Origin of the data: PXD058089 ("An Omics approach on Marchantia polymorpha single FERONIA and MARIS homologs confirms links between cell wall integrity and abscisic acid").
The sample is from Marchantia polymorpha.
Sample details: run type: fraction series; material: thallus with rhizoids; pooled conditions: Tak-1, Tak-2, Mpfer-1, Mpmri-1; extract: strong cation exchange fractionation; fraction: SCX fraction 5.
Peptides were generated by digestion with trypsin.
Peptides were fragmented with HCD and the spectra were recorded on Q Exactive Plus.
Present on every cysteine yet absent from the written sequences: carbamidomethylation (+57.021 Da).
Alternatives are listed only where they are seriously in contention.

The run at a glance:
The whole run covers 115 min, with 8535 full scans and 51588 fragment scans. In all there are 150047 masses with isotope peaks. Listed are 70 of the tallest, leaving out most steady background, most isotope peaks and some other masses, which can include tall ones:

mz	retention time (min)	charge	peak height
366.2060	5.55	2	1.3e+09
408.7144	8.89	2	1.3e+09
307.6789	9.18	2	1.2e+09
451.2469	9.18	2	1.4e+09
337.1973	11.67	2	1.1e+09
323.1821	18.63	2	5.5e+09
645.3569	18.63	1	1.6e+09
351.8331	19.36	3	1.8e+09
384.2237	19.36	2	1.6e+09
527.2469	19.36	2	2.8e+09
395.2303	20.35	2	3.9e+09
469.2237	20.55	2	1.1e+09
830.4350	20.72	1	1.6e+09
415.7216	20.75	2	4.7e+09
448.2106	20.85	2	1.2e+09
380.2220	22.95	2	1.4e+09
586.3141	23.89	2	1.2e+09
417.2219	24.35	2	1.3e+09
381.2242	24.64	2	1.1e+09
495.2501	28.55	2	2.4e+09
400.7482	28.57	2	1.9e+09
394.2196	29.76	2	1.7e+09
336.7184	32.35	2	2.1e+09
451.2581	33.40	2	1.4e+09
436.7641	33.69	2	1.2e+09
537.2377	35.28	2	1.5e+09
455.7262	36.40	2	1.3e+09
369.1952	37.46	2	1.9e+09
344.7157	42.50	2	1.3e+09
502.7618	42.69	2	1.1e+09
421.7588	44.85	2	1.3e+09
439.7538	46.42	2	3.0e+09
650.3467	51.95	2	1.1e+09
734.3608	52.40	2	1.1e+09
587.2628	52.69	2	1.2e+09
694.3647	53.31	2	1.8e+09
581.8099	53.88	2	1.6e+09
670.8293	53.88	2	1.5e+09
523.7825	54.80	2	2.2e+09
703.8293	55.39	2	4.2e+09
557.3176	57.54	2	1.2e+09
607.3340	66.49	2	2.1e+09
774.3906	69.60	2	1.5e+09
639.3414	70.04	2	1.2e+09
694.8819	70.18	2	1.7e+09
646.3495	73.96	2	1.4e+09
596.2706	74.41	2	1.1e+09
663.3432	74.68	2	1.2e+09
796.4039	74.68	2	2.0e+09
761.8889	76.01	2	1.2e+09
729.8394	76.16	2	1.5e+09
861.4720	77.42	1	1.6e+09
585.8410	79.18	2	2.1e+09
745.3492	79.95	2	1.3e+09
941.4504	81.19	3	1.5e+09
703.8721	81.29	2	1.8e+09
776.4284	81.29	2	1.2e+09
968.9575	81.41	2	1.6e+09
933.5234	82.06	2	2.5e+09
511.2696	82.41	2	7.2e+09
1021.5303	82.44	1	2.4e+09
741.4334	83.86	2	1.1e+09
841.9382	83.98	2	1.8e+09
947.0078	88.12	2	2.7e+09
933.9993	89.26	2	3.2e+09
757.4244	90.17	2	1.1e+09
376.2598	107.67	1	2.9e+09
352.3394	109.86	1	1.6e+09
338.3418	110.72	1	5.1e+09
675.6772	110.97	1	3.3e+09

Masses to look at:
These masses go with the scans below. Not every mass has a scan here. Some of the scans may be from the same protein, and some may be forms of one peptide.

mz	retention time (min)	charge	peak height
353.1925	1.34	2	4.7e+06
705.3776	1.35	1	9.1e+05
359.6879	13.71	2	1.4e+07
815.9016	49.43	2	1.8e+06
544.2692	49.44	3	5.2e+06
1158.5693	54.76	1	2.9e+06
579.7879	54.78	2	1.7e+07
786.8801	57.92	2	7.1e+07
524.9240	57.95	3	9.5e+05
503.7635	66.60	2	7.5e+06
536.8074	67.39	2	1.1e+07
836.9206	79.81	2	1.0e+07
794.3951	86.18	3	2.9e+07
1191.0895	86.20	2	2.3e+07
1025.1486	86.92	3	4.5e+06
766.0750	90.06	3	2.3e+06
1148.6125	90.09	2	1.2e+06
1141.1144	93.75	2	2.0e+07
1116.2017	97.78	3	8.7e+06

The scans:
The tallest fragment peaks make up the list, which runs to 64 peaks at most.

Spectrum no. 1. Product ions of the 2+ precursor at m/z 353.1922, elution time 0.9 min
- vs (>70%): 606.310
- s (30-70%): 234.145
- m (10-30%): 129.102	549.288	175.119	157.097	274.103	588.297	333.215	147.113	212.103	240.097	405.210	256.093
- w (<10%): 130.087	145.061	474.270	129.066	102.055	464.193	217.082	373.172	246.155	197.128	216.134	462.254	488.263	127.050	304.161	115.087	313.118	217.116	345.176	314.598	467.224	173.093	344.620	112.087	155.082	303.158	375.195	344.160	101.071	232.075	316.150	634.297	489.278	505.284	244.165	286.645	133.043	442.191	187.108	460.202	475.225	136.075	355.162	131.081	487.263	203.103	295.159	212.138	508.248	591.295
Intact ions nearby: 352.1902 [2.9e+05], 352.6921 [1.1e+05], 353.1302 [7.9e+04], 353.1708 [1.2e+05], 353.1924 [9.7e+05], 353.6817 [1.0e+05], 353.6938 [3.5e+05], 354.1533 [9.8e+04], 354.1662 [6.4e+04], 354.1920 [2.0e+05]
Possible identities:
* VGSEVSK: 99%
Peak labels:
* 102.055 = imm(E)
* 127.050 = internal-GS-H2O
* 129.102 = a2
* 130.087 = y1-NH3
* 145.061 = internal-GS
* 147.113 = y1
* 157.097 = b2
* 187.108 = internal-VS
* 216.134 = a3
* 217.082 = internal-SE
* 217.116 = y2-NH3
* 234.145 = y2
* 256.093 = internal-GSE-H2O
* 274.103 = internal-GSE
* 316.150 = internal-SEV
* 333.215 = y3
* 345.176 = a4
* 355.162 = b4-H2O
* 373.172 = b4
* 462.254 = y4
* 549.288 = y5
* 588.297 = y6-H2O
* 606.310 = y6

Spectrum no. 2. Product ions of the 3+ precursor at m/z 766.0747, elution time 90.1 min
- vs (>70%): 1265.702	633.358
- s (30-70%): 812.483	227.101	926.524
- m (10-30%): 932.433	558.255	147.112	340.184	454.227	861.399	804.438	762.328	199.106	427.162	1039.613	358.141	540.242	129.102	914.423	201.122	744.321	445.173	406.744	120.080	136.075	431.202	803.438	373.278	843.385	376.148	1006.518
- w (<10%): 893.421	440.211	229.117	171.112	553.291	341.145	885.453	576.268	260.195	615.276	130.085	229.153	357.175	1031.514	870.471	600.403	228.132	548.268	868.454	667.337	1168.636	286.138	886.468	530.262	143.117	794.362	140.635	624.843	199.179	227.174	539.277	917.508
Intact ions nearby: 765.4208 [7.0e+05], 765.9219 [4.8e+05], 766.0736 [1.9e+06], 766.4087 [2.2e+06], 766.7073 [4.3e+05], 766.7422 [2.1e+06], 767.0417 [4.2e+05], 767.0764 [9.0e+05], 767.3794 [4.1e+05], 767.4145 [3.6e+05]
Possible identities:
* EVM(ox)SIGEVAVPELNPDQVLIK: 99%
Peak labels:
* 129.102 = y1-H2O
* 130.085 = y1-NH3
* 143.117 = internal-IG-CO
* 147.112 = y1
* 171.112 = internal-IG
* 199.106 = internal-PE-CO
* 199.179 = internal-LI-CO
* 201.122 = a2
* 227.101 = internal-PE
* 227.174 = internal-LI
* 228.132 = internal-LN
* 229.117 = b2
* 260.195 = y2
* 286.138 = internal-GEV
* 340.184 = internal-PEL
* 341.145 = internal-PDQ
* 357.175 = internal-ELN
* 358.141 = b3-H2O
* 373.278 = y3
* 376.148 = b3
* 406.744 = y7(2+)
* 440.211 = internal-LNPD
* 445.173 = b4-H2O
* 454.227 = internal-PELN
* 548.268 = a5
* 553.291 = internal-PDQVL
* 558.255 = b5-H2O
* 576.268 = b5
* 600.403 = y5
* 615.276 = b6-H2O
* 624.843 = y11-NH3(2+)
* 633.358 = y11(2+)
* 744.321 = b7-H2O
* 762.328 = b7
* 812.483 = y7
* 843.385 = b8-H2O
* 861.399 = b8
* 914.423 = b9-H2O
* 917.508 = y17(2+)
* 926.524 = y8
* 932.433 = b9
* 1039.613 = y9
* 1168.636 = y10
* 1265.702 = y11

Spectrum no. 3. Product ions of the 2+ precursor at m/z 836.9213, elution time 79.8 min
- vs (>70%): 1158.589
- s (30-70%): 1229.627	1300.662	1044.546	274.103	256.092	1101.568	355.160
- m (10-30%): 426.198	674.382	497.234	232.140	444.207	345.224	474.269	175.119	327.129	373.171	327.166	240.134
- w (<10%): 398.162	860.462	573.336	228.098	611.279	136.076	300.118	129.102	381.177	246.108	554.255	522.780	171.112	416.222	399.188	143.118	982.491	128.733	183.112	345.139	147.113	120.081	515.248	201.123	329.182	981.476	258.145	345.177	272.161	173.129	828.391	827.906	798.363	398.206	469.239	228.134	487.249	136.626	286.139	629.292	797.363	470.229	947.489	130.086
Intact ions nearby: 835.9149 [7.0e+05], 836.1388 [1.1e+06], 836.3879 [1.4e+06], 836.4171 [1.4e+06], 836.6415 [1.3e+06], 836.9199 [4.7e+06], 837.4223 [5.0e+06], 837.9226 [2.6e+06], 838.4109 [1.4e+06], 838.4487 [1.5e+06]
Possible identities:
* DGTVAAGGPSWTVELGR: 99%
Peak labels:
* 143.118 = internal-VA-CO
* 171.112 = internal-VA
* 173.129 = internal-TV-CO
* 175.119 = y1
* 183.112 = internal-TV-H2O
* 201.123 = internal-TV
* 232.140 = y2
* 240.134 = internal-GTV-H2O
* 246.108 = a3
* 256.092 = b3-H2O
* 258.145 = internal-GTV
* 272.161 = internal-TVA
* 274.103 = b3
* 329.182 = internal-GTVA
* 345.177 = a4
* 345.224 = y3
* 355.160 = b4-H2O
* 373.171 = b4
* 426.198 = b5-H2O
* 444.207 = b5
* 474.269 = y4
* 487.249 = a6
* 497.234 = b6-H2O
* 515.248 = b6
* 522.780 = y9(2+)
* 554.255 = b7-H2O
* 573.336 = y5
* 611.279 = b8-H2O
* 629.292 = b8
* 674.382 = y6
* 827.906 = prec-H2O(2+)
* 860.462 = y7
* 947.489 = y8
* 1044.546 = y9
* 1101.568 = y10
* 1158.589 = y11
* 1229.627 = y12
* 1300.662 = y13

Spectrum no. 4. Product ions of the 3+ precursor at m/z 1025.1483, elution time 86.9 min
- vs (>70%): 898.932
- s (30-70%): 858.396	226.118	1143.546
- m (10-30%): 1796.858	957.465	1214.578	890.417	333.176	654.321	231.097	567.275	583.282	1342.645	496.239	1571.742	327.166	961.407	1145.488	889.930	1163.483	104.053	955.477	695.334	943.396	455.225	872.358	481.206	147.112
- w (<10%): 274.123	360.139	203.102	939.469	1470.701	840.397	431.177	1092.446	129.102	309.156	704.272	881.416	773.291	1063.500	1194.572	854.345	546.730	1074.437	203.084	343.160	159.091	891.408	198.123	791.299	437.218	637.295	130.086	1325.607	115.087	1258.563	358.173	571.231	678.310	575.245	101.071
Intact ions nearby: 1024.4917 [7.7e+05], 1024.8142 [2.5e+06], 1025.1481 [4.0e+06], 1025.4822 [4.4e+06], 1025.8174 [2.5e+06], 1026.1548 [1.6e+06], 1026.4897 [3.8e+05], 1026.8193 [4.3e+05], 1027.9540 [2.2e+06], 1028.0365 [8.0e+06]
Possible identities:
* TEEASADSVAMAIPQTQQAWVYQAYGEK isolated at M+1: 99%
Peak labels:
* 101.071 = imm(Q)
* 104.053 = imm(M)
* 129.102 = y1-H2O
* 130.086 = y1-NH3
* 147.112 = y1
* 159.091 = imm(W)
* 198.123 = internal-PQ-CO
* 203.084 = internal-AM
* 203.102 = a2
* 226.118 = internal-PQ
* 231.097 = b2
* 274.123 = internal-AMA
* 309.156 = internal-PQT-H2O
* 327.166 = internal-PQT
* 333.176 = y3
* 358.173 = internal-QTQ
* 360.139 = b3
* 431.177 = b4
* 455.225 = internal-PQTQ
* 496.239 = y4
* 567.275 = y5
* 571.231 = b6-H2O
* 583.282 = internal-PQTQQ
* 654.321 = internal-PQTQQA
* 678.310 = y6-NH3
* 695.334 = y6
* 704.272 = b7
* 773.291 = b8-H2O
* 791.299 = b8
* 858.396 = y7
* 872.358 = b9-H2O
* 889.930 = y15-H2O(2+)
* 890.417 = y15-NH3(2+)
* 898.932 = y15(2+)
* 943.396 = b10-H2O
* 955.477 = y16(2+)
* 957.465 = y8
* 961.407 = b10
* 1074.437 = b11-H2O
* 1092.446 = b11
* 1143.546 = y9
* 1163.483 = b12
* 1214.578 = y10
* 1258.563 = b13-H2O
* 1325.607 = y11-NH3
* 1342.645 = y11
* 1470.701 = y12
* 1571.742 = y13
* 1796.858 = y15

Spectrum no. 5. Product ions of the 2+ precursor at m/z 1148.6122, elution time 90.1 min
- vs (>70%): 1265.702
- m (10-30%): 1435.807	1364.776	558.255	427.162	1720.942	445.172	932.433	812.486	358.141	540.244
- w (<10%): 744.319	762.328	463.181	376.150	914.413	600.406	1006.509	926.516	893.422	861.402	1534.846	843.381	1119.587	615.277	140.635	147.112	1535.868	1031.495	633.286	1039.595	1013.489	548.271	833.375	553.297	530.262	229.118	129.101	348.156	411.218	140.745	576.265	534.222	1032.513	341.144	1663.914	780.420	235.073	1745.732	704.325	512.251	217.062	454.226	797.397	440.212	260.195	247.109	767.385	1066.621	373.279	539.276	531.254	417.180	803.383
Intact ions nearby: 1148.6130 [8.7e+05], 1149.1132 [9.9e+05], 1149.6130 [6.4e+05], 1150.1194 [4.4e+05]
The same neutral mass as scan 2, at another charge and at about the same time. The peaks in common include scan 2's y1, y2, y3, y5, y7, y8, y9 and y11.
Possible identities:
* EVM(ox)SIGEVAVPELNPDQVLIK: 99%
Peak labels:
* 129.101 = y1-H2O
* 147.112 = y1
* 217.062 = internal-M(ox)S-H2O
* 229.118 = b2
* 235.073 = internal-M(ox)S
* 247.109 = internal-VM(ox)
* 260.195 = y2
* 341.144 = internal-PDQ
* 348.156 = a3
* 358.141 = b3-H2O
* 373.279 = y3
* 376.150 = b3
* 440.212 = internal-LNPD
* 445.172 = b4-H2O
* 454.226 = internal-PELN
* 463.181 = b4
* 548.271 = a5
* 553.297 = internal-PDQVL
* 558.255 = b5-H2O
* 576.265 = b5
* 600.406 = y5
* 615.277 = b6-H2O
* 633.286 = b6
* 744.319 = b7-H2O
* 762.328 = b7
* 797.397 = b8-CH4SO
* 812.486 = y7
* 843.381 = b8-H2O
* 861.402 = b8
* 914.413 = b9-H2O
* 926.516 = y8
* 932.433 = b9
* 1013.489 = b10-H2O
* 1031.495 = b10
* 1039.595 = y9
* 1265.702 = y11
* 1364.776 = y12
* 1435.807 = y13
* 1534.846 = y14
* 1663.914 = y15
* 1720.942 = y16

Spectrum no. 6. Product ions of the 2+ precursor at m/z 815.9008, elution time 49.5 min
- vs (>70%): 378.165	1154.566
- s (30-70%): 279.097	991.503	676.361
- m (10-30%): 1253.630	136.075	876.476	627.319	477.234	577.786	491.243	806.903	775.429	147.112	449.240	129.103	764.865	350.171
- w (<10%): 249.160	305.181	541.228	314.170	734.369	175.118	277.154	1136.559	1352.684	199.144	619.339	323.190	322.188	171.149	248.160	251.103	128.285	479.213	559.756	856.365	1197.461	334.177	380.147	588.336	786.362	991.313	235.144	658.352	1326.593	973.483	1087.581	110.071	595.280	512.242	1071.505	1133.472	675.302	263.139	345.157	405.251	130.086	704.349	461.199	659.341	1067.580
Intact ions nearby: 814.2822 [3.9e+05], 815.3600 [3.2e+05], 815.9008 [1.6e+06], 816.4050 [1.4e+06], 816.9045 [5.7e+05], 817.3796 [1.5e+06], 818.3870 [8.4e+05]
Possible identities:
* YDVVYDTVGKGEGTK: 99%
Peak labels:
* 129.103 = y1-H2O
* 130.086 = y1-NH3
* 136.075 = imm(Y)
* 147.112 = y1
* 171.149 = internal-VV-CO
* 199.144 = internal-VV
* 235.144 = internal-VY-CO
* 248.160 = y2
* 251.103 = a2
* 263.139 = internal-VY
* 279.097 = b2
* 305.181 = y3
* 314.170 = internal-DVV
* 350.171 = a3
* 378.165 = b3
* 380.147 = internal-YDT
* 449.240 = a4
* 477.234 = b4
* 479.213 = internal-VYDT
* 491.243 = y5
* 577.786 = y11(2+)
* 619.339 = y6
* 627.319 = y12(2+)
* 658.352 = y7-H2O
* 659.341 = y7-NH3
* 676.361 = y7
* 734.369 = y14(2+)
* 775.429 = y8
* 856.365 = b7
* 876.476 = y9
* 973.483 = y10-H2O
* 991.503 = y10
* 1136.559 = y11-H2O
* 1154.566 = y11
* 1253.630 = y12

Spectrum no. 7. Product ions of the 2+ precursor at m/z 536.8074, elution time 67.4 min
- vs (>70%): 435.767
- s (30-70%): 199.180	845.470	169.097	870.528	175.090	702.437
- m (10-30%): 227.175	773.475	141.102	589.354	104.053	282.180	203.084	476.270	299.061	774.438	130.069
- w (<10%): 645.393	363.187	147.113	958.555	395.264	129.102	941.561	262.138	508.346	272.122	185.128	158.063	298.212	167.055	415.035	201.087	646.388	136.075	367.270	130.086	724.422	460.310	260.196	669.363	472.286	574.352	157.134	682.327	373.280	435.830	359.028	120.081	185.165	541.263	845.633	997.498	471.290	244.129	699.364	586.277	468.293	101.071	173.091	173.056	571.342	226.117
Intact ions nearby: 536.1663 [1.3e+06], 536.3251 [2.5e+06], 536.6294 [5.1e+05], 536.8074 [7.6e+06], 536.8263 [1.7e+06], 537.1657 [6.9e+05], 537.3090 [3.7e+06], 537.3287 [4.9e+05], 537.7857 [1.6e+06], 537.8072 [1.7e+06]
Possible identities:
* MAPAIILTDK: 99%
Peak labels:
* 104.053 = imm(M)
* 129.102 = y1-H2O
* 130.086 = y1-NH3
* 141.102 = internal-AP-CO
* 147.113 = y1
* 157.134 = internal-AI-CO
* 169.097 = internal-AP
* 175.090 = a2
* 185.128 = internal-AI
* 203.084 = b2
* 244.129 = y2-H2O
* 262.138 = y2
* 282.180 = internal-PAI
* 363.187 = y3
* 395.264 = internal-PAII
* 435.767 = y8(2+)
* 471.290 = y9(2+)
* 476.270 = y4
* 508.346 = internal-PAIIL
* 571.342 = y5-H2O
* 589.354 = y5
* 702.437 = y6
* 773.475 = y7
* 870.528 = y8
* 941.561 = y9
Another precursor seems to contribute: ILAEANSLLK (2+, m/z 536.32): b2 227.175, y2 260.196, b3 298.212, y3 373.280, y4 460.310, y5 574.352, y6 645.393, b7 699.364, y7 774.438, y8 845.470, y9 958.555

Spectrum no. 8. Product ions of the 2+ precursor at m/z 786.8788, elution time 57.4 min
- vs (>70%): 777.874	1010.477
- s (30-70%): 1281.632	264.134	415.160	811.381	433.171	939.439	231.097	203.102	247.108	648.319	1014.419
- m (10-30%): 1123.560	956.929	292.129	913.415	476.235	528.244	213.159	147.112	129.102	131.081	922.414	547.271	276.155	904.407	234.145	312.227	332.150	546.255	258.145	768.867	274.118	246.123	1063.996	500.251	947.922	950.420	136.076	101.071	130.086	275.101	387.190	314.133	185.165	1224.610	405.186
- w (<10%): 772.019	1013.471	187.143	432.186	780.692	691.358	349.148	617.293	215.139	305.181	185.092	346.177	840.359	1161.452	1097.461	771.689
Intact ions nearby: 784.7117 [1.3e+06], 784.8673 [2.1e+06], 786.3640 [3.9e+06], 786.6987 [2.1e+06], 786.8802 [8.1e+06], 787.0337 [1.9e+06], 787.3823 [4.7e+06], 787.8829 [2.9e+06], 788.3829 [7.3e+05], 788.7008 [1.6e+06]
Possible identities:
* QYGTLAQYTAAEEK: 99%
Peak labels:
* 101.071 = a1
* 129.102 = y1-H2O
* 130.086 = y1-NH3
* 136.076 = imm(Y)
* 147.112 = y1
* 187.143 = internal-TL-CO
* 215.139 = internal-TL
* 258.145 = y2-H2O
* 264.134 = a2
* 274.118 = b2-H2O
* 275.101 = b2-NH3
* 276.155 = y2
* 292.129 = b2
* 349.148 = b3
* 387.190 = y3-H2O
* 432.186 = b4-H2O
* 433.171 = b4-NH3
* 476.235 = y4
* 546.255 = b5-NH3
* 547.271 = y5
* 617.293 = b6-NH3
* 648.319 = y6
* 777.874 = prec-H2O(2+)
* 811.381 = y7
* 922.414 = y8-NH3
* 939.439 = y8
* 1010.477 = y9
* 1123.560 = y10
* 1224.610 = y11
* 1281.632 = y12

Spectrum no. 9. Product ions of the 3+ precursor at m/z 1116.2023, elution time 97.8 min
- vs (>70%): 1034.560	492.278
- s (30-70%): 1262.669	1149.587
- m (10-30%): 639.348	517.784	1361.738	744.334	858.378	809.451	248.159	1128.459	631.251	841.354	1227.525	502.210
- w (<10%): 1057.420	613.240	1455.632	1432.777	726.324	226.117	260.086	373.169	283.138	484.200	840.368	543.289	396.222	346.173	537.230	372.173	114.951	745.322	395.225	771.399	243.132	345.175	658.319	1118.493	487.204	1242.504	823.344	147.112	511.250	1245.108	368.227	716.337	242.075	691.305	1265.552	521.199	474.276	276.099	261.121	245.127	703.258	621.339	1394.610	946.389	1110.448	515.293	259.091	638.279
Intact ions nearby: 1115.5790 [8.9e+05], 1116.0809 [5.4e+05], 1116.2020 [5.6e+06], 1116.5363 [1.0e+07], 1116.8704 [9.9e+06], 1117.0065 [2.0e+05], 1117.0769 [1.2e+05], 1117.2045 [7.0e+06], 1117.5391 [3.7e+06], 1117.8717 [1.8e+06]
Possible identities:
* GSDLEELNPYFETGSM(ox)QAVLDPQGLFPFTK: 99%
Peak labels:
* 147.112 = y1
* 226.117 = internal-PQ
* 242.075 = b3-H2O
* 243.132 = internal-LE
* 245.127 = internal-FP
* 248.159 = y2
* 259.091 = internal-EE
* 260.086 = b3
* 261.121 = internal-PY
* 276.099 = internal-M(ox)Q
* 283.138 = internal-PQG
* 345.175 = a4
* 346.173 = internal-PFT
* 372.173 = internal-LEE
* 373.169 = b4
* 395.225 = y3
* 396.222 = y7-H2O(2+)
* 484.200 = b5-H2O
* 492.278 = y4
* 502.210 = b5
* 517.784 = y9(2+)
* 537.230 = internal-PYFE
* 543.289 = internal-PQGLF
* 613.240 = b6-H2O
* 621.339 = y5-H2O
* 631.251 = b6
* 638.279 = internal-PYFET
* 639.348 = y5
* 716.337 = a7
* 726.324 = b7-H2O
* 744.334 = b7
* 809.451 = y7
* 840.368 = b8-H2O
* 841.354 = b8-NH3
* 858.378 = b8
* 1034.560 = y9
* 1118.493 = b10
* 1149.587 = y10
* 1245.108 = y22(2+)
* 1262.669 = y11
* 1265.552 = b11
* 1361.738 = y12
* 1394.610 = b12
* 1432.777 = y13

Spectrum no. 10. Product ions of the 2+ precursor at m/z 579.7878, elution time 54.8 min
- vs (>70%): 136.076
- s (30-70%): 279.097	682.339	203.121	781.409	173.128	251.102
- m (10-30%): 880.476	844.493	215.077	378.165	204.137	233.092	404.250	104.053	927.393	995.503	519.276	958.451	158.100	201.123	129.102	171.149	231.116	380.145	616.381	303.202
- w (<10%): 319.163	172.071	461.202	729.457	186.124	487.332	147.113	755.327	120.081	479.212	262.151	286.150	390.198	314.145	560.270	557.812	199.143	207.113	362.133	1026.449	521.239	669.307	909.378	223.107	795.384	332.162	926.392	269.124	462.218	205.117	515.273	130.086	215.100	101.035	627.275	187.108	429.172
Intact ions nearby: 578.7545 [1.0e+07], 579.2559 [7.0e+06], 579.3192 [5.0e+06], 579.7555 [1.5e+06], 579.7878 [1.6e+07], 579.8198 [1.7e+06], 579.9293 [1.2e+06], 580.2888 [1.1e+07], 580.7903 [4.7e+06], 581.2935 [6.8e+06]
Against scan 6, the neutral mass is about 472.23 Da lighter. The peaks in common include that scan's b2, b3 and y1. Shifted by that mass: scan 6's y7 to 204.137 (y2 here), y8 to 303.202 (y3 here), y9 to 404.250 (y4 here), y10 to 519.276 (y5 here), y11 to 682.339 (y6 here).
Possible identities:
* YDVVYDTVGK: 99%
Peak labels:
* 129.102 = y1-H2O
* 130.086 = y1-NH3
* 136.076 = imm(Y)
* 147.113 = y1
* 171.149 = internal-VV-CO
* 173.128 = internal-TV-CO
* 186.124 = y2-H2O
* 187.108 = y2-NH3
* 199.143 = internal-VV
* 201.123 = internal-TV
* 204.137 = y2
* 251.102 = a2
* 279.097 = b2
* 303.202 = y3
* 362.133 = internal-YDT-H2O
* 378.165 = b3
* 380.145 = internal-YDT
* 404.250 = y4
* 479.212 = internal-VYDT
* 519.276 = y5
* 682.339 = y6
* 755.327 = b6
* 781.409 = y7
* 880.476 = y8
* 995.503 = y9
Another precursor seems to contribute: MVEEFMADGK (2+, m/z 578.75): b2 231.116, y3 319.163, y4 390.198, y5 521.239, y8 926.392

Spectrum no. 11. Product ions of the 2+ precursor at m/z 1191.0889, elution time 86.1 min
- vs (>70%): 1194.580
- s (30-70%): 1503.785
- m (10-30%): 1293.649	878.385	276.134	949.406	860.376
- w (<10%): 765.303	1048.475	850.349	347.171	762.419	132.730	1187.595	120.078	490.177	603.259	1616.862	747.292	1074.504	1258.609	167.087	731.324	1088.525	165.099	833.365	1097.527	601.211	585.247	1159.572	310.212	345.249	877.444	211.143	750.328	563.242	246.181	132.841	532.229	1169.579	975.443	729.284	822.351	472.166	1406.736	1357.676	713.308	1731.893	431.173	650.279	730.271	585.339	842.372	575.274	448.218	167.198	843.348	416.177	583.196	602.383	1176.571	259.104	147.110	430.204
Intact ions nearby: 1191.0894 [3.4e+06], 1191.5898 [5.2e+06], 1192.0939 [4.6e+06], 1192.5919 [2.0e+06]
Possible identities:
* FQATDSDLPIVPGYDCSGIVVK: 99%
Peak labels:
* 120.078 = imm(F)
* 211.143 = internal-LP
* 246.181 = y2
* 276.134 = b2
* 310.212 = internal-PIV
* 345.249 = y3
* 347.171 = b3
* 416.177 = internal-QATD
* 430.204 = b4-H2O
* 448.218 = b4
* 563.242 = b5
* 602.383 = y6
* 650.279 = b6
* 747.292 = b7-H2O
* 762.419 = y7
* 765.303 = b7
* 860.376 = b8-H2O
* 877.444 = y8
* 878.385 = b8
* 975.443 = b9
* 1088.525 = b10
* 1097.527 = y10
* 1169.579 = b11-H2O
* 1176.571 = y11-H2O
* 1187.595 = b11
* 1194.580 = y11
* 1293.649 = y12
* 1406.736 = y13
* 1503.785 = y14
* 1616.862 = y15
* 1731.893 = y16

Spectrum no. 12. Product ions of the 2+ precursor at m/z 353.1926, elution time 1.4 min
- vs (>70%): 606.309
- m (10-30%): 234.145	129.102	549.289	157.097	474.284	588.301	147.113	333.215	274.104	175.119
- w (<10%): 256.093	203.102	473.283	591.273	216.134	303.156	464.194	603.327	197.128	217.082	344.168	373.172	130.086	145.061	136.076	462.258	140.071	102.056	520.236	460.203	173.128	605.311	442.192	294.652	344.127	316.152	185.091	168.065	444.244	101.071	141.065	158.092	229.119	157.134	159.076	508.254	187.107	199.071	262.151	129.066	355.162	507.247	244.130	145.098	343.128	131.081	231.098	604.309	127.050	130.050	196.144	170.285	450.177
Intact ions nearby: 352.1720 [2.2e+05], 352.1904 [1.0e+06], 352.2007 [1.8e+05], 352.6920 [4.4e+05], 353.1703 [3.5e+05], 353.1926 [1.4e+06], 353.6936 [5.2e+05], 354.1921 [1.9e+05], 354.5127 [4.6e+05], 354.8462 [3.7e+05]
Same precursor as scan 1. Recurring here: scan 1's b2, b4, y1, y2, y3, y4, y5 and y6.
Possible identities:
* VGSEVSK: 99%
Peak labels:
* 102.056 = imm(E)
* 127.050 = internal-GS-H2O
* 129.102 = a2
* 130.086 = y1-NH3
* 145.061 = internal-GS
* 147.113 = y1
* 157.097 = b2
* 187.107 = internal-VS
* 199.071 = internal-SE-H2O
* 216.134 = a3
* 217.082 = internal-SE
* 229.119 = internal-EV
* 234.145 = y2
* 244.130 = b3
* 256.093 = internal-GSE-H2O
* 274.104 = internal-GSE
* 294.652 = y6-H2O(2+)
* 316.152 = internal-SEV
* 333.215 = y3
* 355.162 = b4-H2O
* 373.172 = b4
* 444.244 = y4-H2O
* 462.258 = y4
* 549.289 = y5
* 588.301 = y6-H2O
* 606.309 = y6

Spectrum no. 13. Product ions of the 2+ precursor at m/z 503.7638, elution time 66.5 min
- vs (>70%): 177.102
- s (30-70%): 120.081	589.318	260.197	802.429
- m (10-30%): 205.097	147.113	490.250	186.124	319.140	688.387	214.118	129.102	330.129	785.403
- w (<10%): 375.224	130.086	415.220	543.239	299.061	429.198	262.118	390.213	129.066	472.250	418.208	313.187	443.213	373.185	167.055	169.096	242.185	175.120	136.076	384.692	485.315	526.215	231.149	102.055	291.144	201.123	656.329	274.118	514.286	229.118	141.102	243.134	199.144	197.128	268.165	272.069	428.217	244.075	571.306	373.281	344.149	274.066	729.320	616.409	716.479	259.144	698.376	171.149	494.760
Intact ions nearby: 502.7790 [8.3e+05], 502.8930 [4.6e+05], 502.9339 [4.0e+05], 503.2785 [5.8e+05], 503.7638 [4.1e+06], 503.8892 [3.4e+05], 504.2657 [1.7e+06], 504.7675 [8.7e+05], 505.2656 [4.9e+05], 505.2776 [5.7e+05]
Possible identities:
* GFNVVDDIK: 99%
Peak labels:
* 120.081 = imm(F)
* 129.102 = y1-H2O
* 130.086 = y1-NH3
* 147.113 = y1
* 171.149 = internal-VV-CO
* 177.102 = a2
* 186.124 = internal-NV-CO
* 199.144 = internal-VV
* 201.123 = internal-DI-CO
* 205.097 = b2
* 214.118 = internal-NV
* 229.118 = internal-DI
* 242.185 = y2-H2O
* 260.197 = y2
* 262.118 = internal-FN
* 291.144 = a3
* 313.187 = internal-NVV
* 319.140 = b3
* 330.129 = internal-VDD
* 375.224 = y3
* 390.213 = a4
* 418.208 = b4
* 428.217 = internal-NVVD
* 429.198 = internal-VVDD
* 443.213 = internal-VDDI
* 490.250 = y4
* 494.760 = prec-H2O(2+)
* 571.306 = y5-H2O
* 589.318 = y5
* 688.387 = y6
* 729.320 = b7-H2O
* 785.403 = y7-NH3
* 802.429 = y7

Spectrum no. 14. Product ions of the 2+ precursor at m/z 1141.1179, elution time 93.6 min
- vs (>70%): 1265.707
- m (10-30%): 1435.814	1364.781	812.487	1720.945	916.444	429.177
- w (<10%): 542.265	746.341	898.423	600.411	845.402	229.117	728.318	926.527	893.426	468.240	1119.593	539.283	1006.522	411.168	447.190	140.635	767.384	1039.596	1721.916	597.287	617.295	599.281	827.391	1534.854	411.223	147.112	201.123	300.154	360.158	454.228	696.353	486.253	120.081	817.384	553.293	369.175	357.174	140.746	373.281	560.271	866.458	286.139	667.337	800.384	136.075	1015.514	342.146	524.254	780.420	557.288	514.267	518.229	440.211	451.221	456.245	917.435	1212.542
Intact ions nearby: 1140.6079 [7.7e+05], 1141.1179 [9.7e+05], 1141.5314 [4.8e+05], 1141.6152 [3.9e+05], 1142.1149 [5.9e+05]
Possible identities:
* EVMSIGEVAVPELNPDQVLIK isolated at M+1: 99%
Peak labels:
* 147.112 = y1
* 201.123 = a2
* 229.117 = b2
* 286.139 = internal-GEV
* 300.154 = internal-IGE
* 342.146 = b3-H2O
* 357.174 = internal-ELN
* 360.158 = b3
* 373.281 = y3
* 429.177 = b4-H2O
* 440.211 = internal-LNPD
* 447.190 = b4
* 454.228 = internal-PELN
* 456.245 = internal-DQVL
* 542.265 = b5-H2O
* 553.293 = internal-PDQVL
* 560.271 = b5
* 599.281 = b6-H2O
* 600.411 = y5
* 617.295 = b6
* 728.318 = b7-H2O
* 746.341 = b7
* 812.487 = y7
* 827.391 = b8-H2O
* 845.402 = b8
* 898.423 = b9-H2O
* 916.444 = b9
* 926.527 = y8
* 1015.514 = b10
* 1265.707 = y11
* 1364.781 = y12
* 1435.814 = y13
* 1720.945 = y16

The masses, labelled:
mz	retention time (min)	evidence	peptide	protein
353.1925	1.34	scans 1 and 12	VGSEVSK	Enoyl reductase (ER) domain-containing protein (A0A176VX20)
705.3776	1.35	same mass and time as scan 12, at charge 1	VGSEVSK	Enoyl reductase (ER) domain-containing protein (A0A176VX20)
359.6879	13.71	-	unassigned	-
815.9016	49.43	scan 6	YDVVYDTVGKGEGTK	Enoyl reductase (ER) domain-containing protein (A0A176VX20)
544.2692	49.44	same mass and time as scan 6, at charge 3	YDVVYDTVGKGEGTK	Enoyl reductase (ER) domain-containing protein (A0A176VX20)
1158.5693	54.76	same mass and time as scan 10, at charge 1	YDVVYDTVGK	Enoyl reductase (ER) domain-containing protein (A0A176VX20)
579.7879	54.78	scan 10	YDVVYDTVGK	Enoyl reductase (ER) domain-containing protein (A0A176VX20)
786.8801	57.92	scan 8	QYGTLAQYTAAEEK	Enoyl reductase (ER) domain-containing protein (A0A176VX20)
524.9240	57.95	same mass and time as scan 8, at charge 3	QYGTLAQYTAAEEK	Enoyl reductase (ER) domain-containing protein (A0A176VX20)
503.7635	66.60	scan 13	GFNVVDDIK	Peroxidase (A0A176VWW2)
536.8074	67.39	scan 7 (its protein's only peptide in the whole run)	MAPAIILTDK	Core domain-containing protein (A0A176VM51) (rests on one peptide)
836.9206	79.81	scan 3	DGTVAAGGPSWTVELGR	Peroxidase (A0A176VWW2)
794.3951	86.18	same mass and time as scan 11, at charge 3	FQATDSDLPIVPGYDCSGIVVK	Enoyl reductase (ER) domain-containing protein (A0A176VX20)
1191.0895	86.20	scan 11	FQATDSDLPIVPGYDCSGIVVK	Enoyl reductase (ER) domain-containing protein (A0A176VX20)
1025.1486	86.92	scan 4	TEEASADSVAMAIPQTQQAWVYQAYGEK isolated at M+1	Enoyl reductase (ER) domain-containing protein (A0A176VX20)
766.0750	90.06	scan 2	EVM(ox)SIGEVAVPELNPDQVLIK	Enoyl reductase (ER) domain-containing protein (A0A176VX20)
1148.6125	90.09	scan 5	EVM(ox)SIGEVAVPELNPDQVLIK	Enoyl reductase (ER) domain-containing protein (A0A176VX20)
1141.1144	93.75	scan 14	EVMSIGEVAVPELNPDQVLIK isolated at M+1	Enoyl reductase (ER) domain-containing protein (A0A176VX20)
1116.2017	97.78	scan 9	GSDLEELNPYFETGSM(ox)QAVLDPQGLFPFTK	Enoyl reductase (ER) domain-containing protein (A0A176VX20)

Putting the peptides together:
- Scans 1, 2, 4, 5, 6, 8, 9, 10, 11, 12 and 14: 8 peptides of Enoyl reductase (ER) domain-containing protein (AXG93_4620s1650, A0A176VX20). These scans cover residues 79-127, 145-173, 194-207, 307-321 and 349-378 of its 401 residues.
- Scans 3 and 13: 2 peptides of Peroxidase (AXG93_1420s1100, A0A176VWW2). These scans cover residues 105-113 and 136-152 of its 332 residues.